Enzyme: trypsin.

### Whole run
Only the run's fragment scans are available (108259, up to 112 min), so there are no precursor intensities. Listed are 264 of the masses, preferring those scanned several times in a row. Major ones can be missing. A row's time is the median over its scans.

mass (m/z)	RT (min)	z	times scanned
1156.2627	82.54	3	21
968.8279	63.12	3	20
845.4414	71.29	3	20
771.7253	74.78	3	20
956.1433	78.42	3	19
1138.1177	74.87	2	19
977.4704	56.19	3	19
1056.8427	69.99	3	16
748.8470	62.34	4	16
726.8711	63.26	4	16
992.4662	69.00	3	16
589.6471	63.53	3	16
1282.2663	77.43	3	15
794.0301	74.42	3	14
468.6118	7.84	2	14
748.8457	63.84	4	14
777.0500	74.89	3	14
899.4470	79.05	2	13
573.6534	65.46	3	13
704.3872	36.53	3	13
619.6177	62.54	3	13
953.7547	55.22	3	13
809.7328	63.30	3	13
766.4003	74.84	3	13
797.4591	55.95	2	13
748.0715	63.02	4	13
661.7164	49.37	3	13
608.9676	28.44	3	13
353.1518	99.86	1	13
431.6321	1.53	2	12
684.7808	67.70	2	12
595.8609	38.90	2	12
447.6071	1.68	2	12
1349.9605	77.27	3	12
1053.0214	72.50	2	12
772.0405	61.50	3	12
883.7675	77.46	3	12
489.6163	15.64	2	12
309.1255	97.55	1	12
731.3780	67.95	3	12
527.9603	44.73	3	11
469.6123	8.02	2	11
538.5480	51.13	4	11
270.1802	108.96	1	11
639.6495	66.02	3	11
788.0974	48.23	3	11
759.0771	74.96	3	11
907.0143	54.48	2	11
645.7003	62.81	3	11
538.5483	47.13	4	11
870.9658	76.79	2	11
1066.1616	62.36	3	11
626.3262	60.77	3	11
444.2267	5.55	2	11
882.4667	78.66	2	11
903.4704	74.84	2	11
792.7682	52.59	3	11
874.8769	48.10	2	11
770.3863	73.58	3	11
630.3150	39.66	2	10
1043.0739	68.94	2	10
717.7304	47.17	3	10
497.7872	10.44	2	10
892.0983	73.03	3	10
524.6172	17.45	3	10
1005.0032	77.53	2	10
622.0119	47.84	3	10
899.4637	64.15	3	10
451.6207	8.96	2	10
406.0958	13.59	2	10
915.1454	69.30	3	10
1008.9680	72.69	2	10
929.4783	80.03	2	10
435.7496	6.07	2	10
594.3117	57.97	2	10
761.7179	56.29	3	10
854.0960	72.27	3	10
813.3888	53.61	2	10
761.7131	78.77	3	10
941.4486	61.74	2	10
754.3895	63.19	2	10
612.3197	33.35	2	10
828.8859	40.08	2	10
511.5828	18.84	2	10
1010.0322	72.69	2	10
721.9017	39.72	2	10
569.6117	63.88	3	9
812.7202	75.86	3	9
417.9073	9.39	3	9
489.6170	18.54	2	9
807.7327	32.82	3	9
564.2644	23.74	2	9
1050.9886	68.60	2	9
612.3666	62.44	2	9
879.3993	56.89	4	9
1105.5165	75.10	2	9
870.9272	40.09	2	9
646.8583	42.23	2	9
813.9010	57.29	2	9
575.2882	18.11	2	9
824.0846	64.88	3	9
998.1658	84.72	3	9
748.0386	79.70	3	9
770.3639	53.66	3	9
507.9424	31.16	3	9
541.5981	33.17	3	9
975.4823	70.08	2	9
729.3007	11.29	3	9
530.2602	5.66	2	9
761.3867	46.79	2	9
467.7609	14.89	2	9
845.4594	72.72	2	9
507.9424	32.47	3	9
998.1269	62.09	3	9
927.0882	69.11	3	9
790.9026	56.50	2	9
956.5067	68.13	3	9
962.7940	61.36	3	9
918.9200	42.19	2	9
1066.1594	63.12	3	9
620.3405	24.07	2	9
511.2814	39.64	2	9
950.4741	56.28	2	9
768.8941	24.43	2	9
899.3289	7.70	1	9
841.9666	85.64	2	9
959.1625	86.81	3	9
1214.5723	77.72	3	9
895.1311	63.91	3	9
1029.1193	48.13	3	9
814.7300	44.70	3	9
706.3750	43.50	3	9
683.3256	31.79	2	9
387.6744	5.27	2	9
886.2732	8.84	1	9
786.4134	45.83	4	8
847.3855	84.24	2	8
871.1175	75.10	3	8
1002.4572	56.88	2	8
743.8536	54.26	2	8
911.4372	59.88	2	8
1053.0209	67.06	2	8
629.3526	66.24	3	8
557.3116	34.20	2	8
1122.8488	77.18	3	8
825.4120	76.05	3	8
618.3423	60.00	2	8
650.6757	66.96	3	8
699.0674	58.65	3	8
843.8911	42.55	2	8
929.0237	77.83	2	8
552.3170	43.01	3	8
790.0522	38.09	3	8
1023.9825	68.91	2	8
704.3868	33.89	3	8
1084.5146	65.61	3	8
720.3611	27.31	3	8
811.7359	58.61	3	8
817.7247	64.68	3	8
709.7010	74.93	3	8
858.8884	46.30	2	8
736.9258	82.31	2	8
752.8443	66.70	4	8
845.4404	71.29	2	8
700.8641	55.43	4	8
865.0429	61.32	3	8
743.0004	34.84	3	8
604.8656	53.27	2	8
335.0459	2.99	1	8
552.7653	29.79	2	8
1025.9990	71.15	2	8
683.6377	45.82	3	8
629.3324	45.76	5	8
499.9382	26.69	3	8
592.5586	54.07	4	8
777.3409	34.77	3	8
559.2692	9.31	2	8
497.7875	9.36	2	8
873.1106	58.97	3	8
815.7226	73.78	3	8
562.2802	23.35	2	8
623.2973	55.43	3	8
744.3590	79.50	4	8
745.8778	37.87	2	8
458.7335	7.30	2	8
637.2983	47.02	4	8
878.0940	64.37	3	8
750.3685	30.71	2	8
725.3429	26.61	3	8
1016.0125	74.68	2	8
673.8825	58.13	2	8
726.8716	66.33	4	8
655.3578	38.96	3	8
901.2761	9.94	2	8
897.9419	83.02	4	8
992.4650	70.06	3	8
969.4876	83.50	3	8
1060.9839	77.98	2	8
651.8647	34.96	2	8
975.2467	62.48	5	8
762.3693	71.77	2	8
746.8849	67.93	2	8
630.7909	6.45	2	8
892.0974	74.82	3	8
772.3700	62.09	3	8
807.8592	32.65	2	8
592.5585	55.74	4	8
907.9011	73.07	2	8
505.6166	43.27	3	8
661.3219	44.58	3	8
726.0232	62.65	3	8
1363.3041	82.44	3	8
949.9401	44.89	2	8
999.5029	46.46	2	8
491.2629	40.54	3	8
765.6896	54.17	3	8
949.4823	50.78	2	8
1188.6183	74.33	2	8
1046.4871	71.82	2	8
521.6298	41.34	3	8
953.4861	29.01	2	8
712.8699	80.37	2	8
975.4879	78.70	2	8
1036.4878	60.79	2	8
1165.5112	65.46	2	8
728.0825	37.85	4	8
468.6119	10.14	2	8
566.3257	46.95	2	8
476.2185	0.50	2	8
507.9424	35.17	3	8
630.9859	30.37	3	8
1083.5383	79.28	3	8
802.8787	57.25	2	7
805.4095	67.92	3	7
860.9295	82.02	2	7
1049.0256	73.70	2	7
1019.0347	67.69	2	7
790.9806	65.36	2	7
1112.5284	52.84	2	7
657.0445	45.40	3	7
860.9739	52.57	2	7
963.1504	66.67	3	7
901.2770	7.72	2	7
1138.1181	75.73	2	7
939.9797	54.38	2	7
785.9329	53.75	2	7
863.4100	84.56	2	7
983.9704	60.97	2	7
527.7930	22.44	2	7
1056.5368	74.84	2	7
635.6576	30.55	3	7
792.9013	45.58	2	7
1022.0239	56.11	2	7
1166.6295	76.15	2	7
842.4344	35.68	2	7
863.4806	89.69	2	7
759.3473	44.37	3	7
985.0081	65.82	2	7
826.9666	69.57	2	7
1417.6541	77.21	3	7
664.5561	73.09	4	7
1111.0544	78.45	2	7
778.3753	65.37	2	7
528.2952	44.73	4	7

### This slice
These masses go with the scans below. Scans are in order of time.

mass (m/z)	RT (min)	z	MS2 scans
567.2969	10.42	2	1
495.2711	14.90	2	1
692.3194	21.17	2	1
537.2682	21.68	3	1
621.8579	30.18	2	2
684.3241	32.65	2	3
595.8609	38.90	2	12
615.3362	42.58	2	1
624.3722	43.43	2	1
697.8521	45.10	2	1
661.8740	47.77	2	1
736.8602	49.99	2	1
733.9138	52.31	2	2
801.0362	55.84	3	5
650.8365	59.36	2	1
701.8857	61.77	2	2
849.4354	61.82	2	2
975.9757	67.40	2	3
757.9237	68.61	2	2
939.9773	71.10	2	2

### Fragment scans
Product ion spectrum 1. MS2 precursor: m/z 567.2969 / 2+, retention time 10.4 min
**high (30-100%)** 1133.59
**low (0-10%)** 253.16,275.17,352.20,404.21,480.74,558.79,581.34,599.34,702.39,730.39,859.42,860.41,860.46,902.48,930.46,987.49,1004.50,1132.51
Annotation:
mz,ion
275.17,y3
404.21,y4
599.34,b5
730.39,b6
859.42,b7
930.46,b8
987.49,b9
253.16,b2-NH3
581.34,b5-H2O
702.39,a6
1133.59,precursor
Matches:
  IRELSMEAGK [99%]

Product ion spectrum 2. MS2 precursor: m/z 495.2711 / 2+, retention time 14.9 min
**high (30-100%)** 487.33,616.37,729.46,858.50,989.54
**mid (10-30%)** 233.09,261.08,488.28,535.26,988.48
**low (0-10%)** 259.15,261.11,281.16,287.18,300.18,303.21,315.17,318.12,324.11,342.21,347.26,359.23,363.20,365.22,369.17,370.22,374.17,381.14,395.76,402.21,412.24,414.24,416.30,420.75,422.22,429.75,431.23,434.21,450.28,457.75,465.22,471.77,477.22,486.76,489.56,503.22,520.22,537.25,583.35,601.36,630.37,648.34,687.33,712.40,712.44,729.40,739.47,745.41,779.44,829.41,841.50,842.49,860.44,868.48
Annotation:
mz,ion
303.21,y2
416.30,y3
487.33,y4
616.37,y5
729.46,y6
365.22,y6^2
858.50,y7
429.75,y7^2
261.08,b2
374.17,b3
503.22,b4
687.33,b6
422.22,b7^2
300.18,y5-NH3^2
712.44,y6-NH3
420.75,y7-H2O^2
233.09,a2
486.76,precursor-NH3^2
989.54,precursor
Matches:
  MELEALRK [99%]

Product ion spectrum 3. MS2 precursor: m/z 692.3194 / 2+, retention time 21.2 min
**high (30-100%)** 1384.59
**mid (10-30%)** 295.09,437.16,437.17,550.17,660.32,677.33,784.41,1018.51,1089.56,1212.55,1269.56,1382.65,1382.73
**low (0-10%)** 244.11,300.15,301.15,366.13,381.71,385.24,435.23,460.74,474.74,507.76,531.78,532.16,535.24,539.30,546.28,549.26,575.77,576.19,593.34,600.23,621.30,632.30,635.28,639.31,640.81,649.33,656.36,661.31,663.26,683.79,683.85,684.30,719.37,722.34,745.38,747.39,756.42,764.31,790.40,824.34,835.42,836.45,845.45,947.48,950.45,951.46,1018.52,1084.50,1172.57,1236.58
Annotation:
mz,ion
295.09,y2
366.13,y3
437.17,y4
600.23,y5
1084.50,y10
300.15,b3
656.36,b6
784.41,b8
947.48,b9
1018.52,b10
1089.56,b11
1236.58,b12
756.42,a8
Matches:
  AVEIKDGAYAAM[Oxidation]E [99%]

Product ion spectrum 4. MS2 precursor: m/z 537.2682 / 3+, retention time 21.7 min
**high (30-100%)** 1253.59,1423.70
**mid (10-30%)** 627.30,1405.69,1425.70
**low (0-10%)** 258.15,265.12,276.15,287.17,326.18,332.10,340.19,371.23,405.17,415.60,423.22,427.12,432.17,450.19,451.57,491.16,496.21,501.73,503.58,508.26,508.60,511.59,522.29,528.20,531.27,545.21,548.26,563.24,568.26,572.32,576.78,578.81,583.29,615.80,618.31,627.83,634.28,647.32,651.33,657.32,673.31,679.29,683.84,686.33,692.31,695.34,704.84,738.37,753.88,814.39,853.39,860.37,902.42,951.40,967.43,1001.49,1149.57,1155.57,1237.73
Annotation:
mz,ion
276.15,y2
423.22,y3
522.29,y4
651.33,y5
738.37,y6
853.39,y7
967.43,y8
548.26,y9^2
576.78,y10^2
1253.59,y11
627.30,y11^2
683.84,y12^2
1423.70,y13
508.26,y14^3
568.26,y10-NH3^2
618.31,y11-H2O^2
1405.69,y13-H2O
531.27,precursor-H2O^3
332.10,int DSE
Matches:
  SVGLTGKNDSEVFEK [99%]

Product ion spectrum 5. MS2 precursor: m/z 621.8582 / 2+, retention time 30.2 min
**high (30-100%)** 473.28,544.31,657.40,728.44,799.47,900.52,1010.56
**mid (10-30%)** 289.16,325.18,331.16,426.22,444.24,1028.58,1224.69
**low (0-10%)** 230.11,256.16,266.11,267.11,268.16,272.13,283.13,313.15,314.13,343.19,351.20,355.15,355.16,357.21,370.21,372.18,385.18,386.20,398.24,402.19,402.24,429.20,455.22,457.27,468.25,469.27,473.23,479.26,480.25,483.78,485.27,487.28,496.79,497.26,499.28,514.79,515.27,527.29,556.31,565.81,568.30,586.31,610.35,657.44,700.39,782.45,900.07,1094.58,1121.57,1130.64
Annotation:
mz,ion
289.16,y2
402.24,y3
473.28,y4
544.31,y5
657.40,y6
728.44,y7
799.47,y8
900.52,y9
1028.58,y10
514.79,y10^2
343.19,b3
444.24,b4
515.27,b5
586.31,b6
272.13,y2-NH3
527.29,y5-NH3
782.45,y8-NH3
1010.56,y10-H2O
556.31,y11-H2O^2
325.18,b3-H2O
426.22,b4-H2O
497.26,b5-H2O
568.30,b6-H2O
487.28,a5
230.11,int TQ
256.16,int AAL
313.15,int TQT-H2O
331.16,int TQT
357.21,int TAAL
372.18,int QTAA
402.19,int TQTA
Matches:
  ITQTAALAAINR [99%]

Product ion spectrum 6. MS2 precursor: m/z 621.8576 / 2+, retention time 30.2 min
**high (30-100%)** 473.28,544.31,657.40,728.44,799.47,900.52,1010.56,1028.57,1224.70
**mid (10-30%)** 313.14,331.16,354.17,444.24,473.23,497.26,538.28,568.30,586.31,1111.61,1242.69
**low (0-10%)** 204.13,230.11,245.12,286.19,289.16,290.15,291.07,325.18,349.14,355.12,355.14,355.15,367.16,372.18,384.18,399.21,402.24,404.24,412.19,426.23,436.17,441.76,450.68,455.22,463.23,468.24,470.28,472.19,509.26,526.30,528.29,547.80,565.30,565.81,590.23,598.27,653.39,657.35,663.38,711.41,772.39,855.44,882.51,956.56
The same precursor as scan 5 and at about the same time. Recurring here: that scan's y3, y4, y5, y6, y7, y8, y9 and y10.
Annotation:
mz,ion
289.16,y2
402.24,y3
473.28,y4
544.31,y5
657.40,y6
728.44,y7
799.47,y8
900.52,y9
1028.57,y10
444.24,b4
586.31,b6
711.41,y7-NH3
882.51,y9-H2O
441.76,y9-H2O^2
1010.56,y10-H2O
1111.61,y11-H2O
325.18,b3-H2O
426.23,b4-H2O
497.26,b5-H2O
568.30,b6-H2O
230.11,int TQ
331.16,int TQT
Matches:
  ITQTAALAAINR [99%]

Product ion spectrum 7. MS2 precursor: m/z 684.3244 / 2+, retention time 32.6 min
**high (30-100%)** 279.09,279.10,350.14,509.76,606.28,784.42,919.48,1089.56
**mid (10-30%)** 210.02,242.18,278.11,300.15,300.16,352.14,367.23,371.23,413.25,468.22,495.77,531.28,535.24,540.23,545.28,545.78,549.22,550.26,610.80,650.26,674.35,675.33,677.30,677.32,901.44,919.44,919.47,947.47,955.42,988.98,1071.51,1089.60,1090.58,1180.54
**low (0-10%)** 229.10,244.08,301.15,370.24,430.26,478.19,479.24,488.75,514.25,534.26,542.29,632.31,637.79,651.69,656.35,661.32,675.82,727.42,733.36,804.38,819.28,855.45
Against scan 3, the neutral mass is about 15.99 Da lighter. Shared peaks include that scan's b3, b8, b9 and b11. Moved by the same mass: scan 3's y2 to 279.10, y3 to 350.14.
Annotation:
mz,ion
279.10,y2
350.14,y3
955.42,y9
300.15,b3
413.25,b4
784.42,b8
947.47,b9
509.76,b10^2
1089.56,b11
545.28,b11^2
610.80,b12^2
675.33,precursor-H2O^2
675.82,precursor-NH3^2
301.15,int KDG
371.23,int EIK
545.78,b11^2+i
Matches:
  AVEIKDGAYAAME [99%]

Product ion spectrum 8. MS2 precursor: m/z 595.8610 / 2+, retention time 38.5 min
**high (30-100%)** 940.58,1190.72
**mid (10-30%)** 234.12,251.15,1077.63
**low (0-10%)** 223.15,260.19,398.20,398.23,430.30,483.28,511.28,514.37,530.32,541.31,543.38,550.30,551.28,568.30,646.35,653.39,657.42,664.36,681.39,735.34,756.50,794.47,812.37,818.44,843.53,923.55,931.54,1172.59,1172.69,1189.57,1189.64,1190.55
Annotation:
mz,ion
260.19,y2
430.30,y4
543.38,y5
657.42,y6
756.50,y7
843.53,y8
940.58,y9
1077.63,y10
251.15,b2
818.44,b8
931.54,b9
923.55,y9-NH3
530.32,y10-H2O^2
223.15,a2
1190.72,precursor
511.28,int PSVNL
568.30,int PSVNLG
Matches:
  LHPSVNLGIIK [50%]
  LHPSVNIGIIK [50%]
These differ only by I and L, which have the same mass.

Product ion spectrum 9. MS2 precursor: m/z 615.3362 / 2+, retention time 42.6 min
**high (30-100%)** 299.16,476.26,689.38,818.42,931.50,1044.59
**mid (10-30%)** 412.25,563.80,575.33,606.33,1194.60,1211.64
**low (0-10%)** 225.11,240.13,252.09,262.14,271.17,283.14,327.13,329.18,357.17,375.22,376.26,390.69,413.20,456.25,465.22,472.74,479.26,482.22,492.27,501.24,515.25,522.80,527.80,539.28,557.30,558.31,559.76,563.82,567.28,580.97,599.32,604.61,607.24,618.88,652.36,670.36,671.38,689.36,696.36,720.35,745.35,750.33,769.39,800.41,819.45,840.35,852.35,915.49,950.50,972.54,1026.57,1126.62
Annotation:
mz,ion
262.14,y2
375.22,y3
476.26,y4
575.33,y5
689.38,y6
818.42,y7
931.50,y8
1044.59,y9
522.80,y9^2
558.31,y10^2
299.16,b3
412.25,b4
671.38,y6-H2O
800.41,y7-H2O
1026.57,y9-H2O
271.17,a3
606.33,precursor-H2O^2
357.17,int LEN
Matches:
  NALLENVTLDK [99%]

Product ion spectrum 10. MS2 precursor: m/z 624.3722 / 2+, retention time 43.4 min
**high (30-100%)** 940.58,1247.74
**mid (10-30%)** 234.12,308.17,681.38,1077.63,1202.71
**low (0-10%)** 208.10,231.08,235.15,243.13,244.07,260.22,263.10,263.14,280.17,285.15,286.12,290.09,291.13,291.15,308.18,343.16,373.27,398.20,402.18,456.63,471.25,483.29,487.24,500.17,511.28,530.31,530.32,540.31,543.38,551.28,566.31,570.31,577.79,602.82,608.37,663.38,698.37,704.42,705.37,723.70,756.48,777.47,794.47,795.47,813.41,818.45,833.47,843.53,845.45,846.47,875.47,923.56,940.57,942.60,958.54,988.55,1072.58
Annotation:
mz,ion
543.38,y5
756.48,y7
843.53,y8
940.58,y9
1077.63,y10
308.17,b2
705.37,b6
818.45,b7
875.47,b8
988.55,b9
923.56,y9-NH3
530.32,y10-H2O^2
280.17,a2
1247.74,precursor
398.20,int PSVN
511.28,int PSVNL
Matches:
  [Carbamidomethyl]-LHPSVNLGIIK [45%]
  [Carbamidomethyl]-LHPSVNIGIIK [45%]
  anything else [10%]
These differ only by I and L, which have the same mass.

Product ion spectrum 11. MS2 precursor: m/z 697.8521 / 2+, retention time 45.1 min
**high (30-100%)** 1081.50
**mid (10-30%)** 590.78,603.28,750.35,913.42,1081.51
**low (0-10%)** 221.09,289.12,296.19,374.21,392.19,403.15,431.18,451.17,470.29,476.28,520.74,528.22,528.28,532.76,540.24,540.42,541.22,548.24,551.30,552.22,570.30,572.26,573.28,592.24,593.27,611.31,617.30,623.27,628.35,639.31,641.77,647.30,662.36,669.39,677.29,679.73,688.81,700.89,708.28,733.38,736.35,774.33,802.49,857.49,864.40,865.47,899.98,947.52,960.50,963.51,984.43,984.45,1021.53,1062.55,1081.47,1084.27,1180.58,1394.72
Annotation: -
Matches: no peptide assigned

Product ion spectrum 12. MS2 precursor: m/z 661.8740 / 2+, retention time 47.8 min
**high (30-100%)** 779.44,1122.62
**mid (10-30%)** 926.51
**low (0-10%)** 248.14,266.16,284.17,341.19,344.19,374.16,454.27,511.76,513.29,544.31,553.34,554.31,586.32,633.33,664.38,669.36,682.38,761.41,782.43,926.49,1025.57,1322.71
Annotation:
mz,ion
284.17,y2
341.19,y3
454.27,y4
553.34,y5
682.38,y6
779.44,y7
926.51,y8
1025.57,y9
513.29,y9^2
1122.62,y10
544.31,b5
266.16,y2-H2O
664.38,y6-H2O
761.41,y7-H2O
344.19,int PVF
633.33,int PEVLGH
669.36,int PVFPEV
Matches:
  TVPVFPEVLGHK [99%]

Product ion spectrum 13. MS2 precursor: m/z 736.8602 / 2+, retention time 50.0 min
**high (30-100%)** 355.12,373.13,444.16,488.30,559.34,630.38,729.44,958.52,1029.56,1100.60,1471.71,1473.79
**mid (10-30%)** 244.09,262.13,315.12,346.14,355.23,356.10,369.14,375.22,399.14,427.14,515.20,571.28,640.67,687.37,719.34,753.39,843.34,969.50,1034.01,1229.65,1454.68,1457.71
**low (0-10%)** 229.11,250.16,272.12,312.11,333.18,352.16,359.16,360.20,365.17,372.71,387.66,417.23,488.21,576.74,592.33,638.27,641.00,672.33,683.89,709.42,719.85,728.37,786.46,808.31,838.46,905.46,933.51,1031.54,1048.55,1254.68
Annotation:
mz,ion
958.52,y8
1029.56,y9
1100.60,y10
1229.65,y11
244.09,b2
373.13,b3
444.16,b4
515.20,b5
571.28,y5-H2O
355.12,b3-H2O
272.12,int EAA
Matches:
  [Carbamidomethyl]-GEEAAQKLLDDAR [35%]
  anything else [65%]

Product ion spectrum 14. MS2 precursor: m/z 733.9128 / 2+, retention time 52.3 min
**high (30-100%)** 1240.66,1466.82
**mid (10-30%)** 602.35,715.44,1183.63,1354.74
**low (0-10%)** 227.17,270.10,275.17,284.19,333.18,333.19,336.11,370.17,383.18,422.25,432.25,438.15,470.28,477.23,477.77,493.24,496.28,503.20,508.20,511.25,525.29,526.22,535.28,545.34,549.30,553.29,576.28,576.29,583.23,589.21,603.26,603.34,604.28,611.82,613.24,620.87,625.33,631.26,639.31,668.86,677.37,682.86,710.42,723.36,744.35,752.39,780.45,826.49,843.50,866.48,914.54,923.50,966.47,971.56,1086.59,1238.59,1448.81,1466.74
Annotation:
mz,ion
333.18,y3
432.25,y4
545.34,y5
602.35,y6
715.44,y7
843.50,y8
422.25,y8^2
914.54,y9
971.56,y10
1086.59,y11
1183.63,y12
1240.66,y13
677.37,y14^2
284.19,b3
496.28,b5
553.29,b6
752.39,b8
826.49,y8-NH3
477.77,y10-NH3^2
611.82,y13-H2O^2
668.86,y14-NH3^2
535.28,b6-H2O
1466.82,precursor
Matches:
  LIGPDGAQLGIVSAR [99%]

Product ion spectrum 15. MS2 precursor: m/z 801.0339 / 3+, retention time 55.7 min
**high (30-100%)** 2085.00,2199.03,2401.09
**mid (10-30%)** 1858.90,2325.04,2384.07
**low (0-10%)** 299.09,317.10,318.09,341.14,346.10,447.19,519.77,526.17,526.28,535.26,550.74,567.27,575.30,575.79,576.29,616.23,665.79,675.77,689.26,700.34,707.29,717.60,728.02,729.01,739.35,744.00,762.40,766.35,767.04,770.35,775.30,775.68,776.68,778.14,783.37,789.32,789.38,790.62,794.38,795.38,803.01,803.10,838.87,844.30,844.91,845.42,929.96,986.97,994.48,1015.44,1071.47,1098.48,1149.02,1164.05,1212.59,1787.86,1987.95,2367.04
Annotation:
mz,ion
789.38,y7
762.40,y13^2
1787.86,y15
1858.90,y16
929.96,y16^2
1987.95,y17
994.48,y17^2
2085.00,y18
2199.03,y19
1149.02,y20-NH3^2
299.09,b3-H2O
2401.09,precursor
341.14,int NPE
Matches:
  SDNPEATYDTLNKYGEDLVEK [90%]

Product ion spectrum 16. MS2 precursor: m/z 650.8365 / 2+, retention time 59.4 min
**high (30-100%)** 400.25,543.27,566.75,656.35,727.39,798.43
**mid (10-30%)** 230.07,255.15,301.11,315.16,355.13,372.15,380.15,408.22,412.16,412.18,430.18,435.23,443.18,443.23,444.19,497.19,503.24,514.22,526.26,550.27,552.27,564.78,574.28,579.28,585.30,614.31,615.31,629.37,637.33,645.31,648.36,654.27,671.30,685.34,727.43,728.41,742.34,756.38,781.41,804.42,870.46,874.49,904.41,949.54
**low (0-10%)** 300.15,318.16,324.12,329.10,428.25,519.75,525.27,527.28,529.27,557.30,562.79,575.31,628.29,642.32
Annotation:
mz,ion
318.16,y3
503.24,y5
645.31,y7
315.16,b3
428.25,b4
543.27,b5
656.35,b6
727.39,b7
798.43,b8
300.15,y3-H2O
628.29,y7-NH3
781.41,b8-NH3
400.25,a4
642.32,precursor-NH3^2
301.11,int AND
372.15,int AAND
Matches:
  ISNIDLAAANDAI [99%]

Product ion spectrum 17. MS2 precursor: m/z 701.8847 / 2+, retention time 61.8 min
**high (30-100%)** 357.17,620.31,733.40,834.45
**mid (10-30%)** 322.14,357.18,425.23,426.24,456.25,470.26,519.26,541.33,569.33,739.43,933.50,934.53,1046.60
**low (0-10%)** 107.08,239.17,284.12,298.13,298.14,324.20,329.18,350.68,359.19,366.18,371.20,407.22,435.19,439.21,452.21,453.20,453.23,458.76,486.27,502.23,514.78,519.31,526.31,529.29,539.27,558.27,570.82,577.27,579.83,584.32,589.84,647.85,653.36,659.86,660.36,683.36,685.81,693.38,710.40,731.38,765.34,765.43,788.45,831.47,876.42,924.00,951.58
Annotation:
mz,ion
519.26,y4
620.31,y5
733.40,y6
834.45,y7
933.50,y8
1046.60,y9
357.18,b3
470.26,b4
569.33,b5
502.23,y4-NH3
458.76,y8-NH3^2
453.23,b4-NH3
765.43,b7-H2O
329.18,a3
693.38,precursor-NH3^2
Matches:
  LNELVTLTC[Carbamidomethyl]LAR [99%]

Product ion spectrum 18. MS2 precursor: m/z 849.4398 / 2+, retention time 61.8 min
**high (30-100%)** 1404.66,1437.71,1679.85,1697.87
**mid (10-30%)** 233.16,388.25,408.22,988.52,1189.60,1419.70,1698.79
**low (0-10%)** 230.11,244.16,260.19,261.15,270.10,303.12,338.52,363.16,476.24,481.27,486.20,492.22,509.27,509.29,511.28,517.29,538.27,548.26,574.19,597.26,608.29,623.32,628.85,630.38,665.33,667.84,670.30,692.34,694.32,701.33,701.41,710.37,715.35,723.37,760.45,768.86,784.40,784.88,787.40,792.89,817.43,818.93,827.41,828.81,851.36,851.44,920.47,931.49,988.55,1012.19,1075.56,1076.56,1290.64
Annotation:
mz,ion
260.19,y2
388.25,y4
517.29,y5
630.38,y6
701.41,y7
931.49,y9
988.52,y10
1075.56,y11
538.27,y11^2
1189.60,y12
1290.64,y13
1437.71,y14
792.89,y15^2
261.15,b2
408.22,b3
509.27,b4
623.32,b5
1419.70,y14-H2O
710.37,y14-H2O^2
692.34,b6-H2O
233.16,a2
481.27,a4
1697.87,precursor
363.16,int FTN
1076.56,y11+i
Matches:
  IFFTNSGTEAIEGAIK [99%]

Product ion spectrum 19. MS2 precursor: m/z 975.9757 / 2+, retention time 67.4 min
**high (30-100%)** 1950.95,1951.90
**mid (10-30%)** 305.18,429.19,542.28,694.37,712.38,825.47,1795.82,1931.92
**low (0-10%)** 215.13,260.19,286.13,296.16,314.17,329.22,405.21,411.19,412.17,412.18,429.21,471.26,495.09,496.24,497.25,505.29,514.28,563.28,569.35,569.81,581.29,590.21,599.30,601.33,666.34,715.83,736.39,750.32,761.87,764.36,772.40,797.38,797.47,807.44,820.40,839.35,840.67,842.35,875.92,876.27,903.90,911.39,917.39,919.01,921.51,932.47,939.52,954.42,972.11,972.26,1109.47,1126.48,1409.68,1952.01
Annotation:
mz,ion
305.18,y3
505.29,y5
911.39,y8
1126.48,y10
1409.68,y13
761.87,y14^2
314.17,b3
429.19,b4
542.28,b5
599.30,b6
712.38,b7
825.47,b8
939.52,b9
1109.47,y10-NH3
296.16,b3-H2O
411.19,b4-H2O
581.29,b6-H2O
694.37,b7-H2O
921.51,b9-H2O
514.28,a5
797.47,a8
Matches:
  ELADIGLLNTDC[Carbamidomethyl]MTVTGK [99%]

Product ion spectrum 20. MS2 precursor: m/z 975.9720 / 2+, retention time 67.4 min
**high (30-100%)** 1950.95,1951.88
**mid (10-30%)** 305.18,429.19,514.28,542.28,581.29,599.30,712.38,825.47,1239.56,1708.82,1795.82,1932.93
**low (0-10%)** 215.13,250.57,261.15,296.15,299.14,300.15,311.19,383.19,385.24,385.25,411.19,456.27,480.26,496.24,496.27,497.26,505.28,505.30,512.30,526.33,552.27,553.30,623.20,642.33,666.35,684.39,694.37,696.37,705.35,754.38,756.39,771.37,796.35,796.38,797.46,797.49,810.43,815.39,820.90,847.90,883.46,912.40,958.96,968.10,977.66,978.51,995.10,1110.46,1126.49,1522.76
Same precursor as scan 19 and at about the same time. Shared peaks include scan 19's b4, b5, b6, b7, b8, y3, y5 and y10.
Annotation:
mz,ion
305.18,y3
505.30,y5
796.35,y7
1126.49,y10
1239.56,y11
705.35,y13^2
1522.76,y14
1708.82,y16
429.19,b4
542.28,b5
599.30,b6
712.38,b7
825.47,b8
296.15,b3-H2O
411.19,b4-H2O
581.29,b6-H2O
694.37,b7-H2O
514.28,a5
1950.95,precursor
300.15,int LAD
Matches:
  ELADIGLLNTDC[Carbamidomethyl]MTVTGK [99%]

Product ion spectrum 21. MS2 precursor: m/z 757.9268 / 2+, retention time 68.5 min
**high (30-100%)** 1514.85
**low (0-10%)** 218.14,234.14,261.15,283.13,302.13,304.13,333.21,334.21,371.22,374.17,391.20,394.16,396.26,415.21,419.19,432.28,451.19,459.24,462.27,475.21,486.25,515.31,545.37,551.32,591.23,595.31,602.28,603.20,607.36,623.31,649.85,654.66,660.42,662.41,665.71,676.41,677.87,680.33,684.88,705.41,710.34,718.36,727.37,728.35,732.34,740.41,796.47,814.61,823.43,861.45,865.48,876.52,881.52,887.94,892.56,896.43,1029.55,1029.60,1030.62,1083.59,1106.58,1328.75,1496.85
Annotation:
mz,ion
333.21,y3
432.28,y4
545.37,y5
892.56,y8
1029.60,y9
515.31,y9^2
607.36,y11^2
1328.75,y12
302.13,b3
415.21,b4
486.25,b5
623.31,b6
710.34,b7
823.43,b8
1083.59,b10
684.88,b13^2
705.41,y13-H2O^2
1514.85,precursor
Matches:
  SVDLAHSLFIVVSK [99%]

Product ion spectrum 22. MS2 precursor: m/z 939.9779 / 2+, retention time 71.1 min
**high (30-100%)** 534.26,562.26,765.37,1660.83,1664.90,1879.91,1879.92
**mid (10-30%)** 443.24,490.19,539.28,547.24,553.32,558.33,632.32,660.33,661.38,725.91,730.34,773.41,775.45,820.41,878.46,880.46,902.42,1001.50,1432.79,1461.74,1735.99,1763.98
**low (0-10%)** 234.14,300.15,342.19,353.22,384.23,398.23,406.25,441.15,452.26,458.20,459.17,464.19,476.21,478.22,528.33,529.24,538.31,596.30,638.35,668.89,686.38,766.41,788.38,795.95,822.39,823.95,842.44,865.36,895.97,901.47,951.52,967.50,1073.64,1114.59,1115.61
Annotation:
mz,ion
765.37,y7
878.46,y8
562.26,b5
730.34,b7
902.42,b9
1001.50,b10
1114.59,b11
1461.74,b14
1660.83,b16
534.26,a5
476.21,int PYSQ
660.33,int PYSQAL
Matches:
  NVQGYPATAVLPYSQALS [90%]

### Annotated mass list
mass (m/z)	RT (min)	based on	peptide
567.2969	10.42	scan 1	IRELSMEAGK
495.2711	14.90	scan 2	MELEALRK
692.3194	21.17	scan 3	AVEIKDGAYAAM[Oxidation]E
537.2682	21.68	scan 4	SVGLTGKNDSEVFEK
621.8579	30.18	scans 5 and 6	ITQTAALAAINR
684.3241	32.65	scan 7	AVEIKDGAYAAME
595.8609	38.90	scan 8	LHPSVNLGIIK (I or L uncertain)
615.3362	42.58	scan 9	NALLENVTLDK
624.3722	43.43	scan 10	[Carbamidomethyl]-LHPSVNLGIIK (I or L uncertain)
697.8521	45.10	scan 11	unassigned
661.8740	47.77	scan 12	TVPVFPEVLGHK
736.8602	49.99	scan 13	[Carbamidomethyl]-GEEAAQKLLDDAR (only a guess)
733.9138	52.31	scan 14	LIGPDGAQLGIVSAR
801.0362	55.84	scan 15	SDNPEATYDTLNKYGEDLVEK
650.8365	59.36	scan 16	ISNIDLAAANDAI
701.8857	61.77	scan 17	LNELVTLTC[Carbamidomethyl]LAR
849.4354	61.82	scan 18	IFFTNSGTEAIEGAIK
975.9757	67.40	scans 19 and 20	ELADIGLLNTDC[Carbamidomethyl]MTVTGK
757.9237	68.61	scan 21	SVDLAHSLFIVVSK
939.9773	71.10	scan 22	NVQGYPATAVLPYSQALS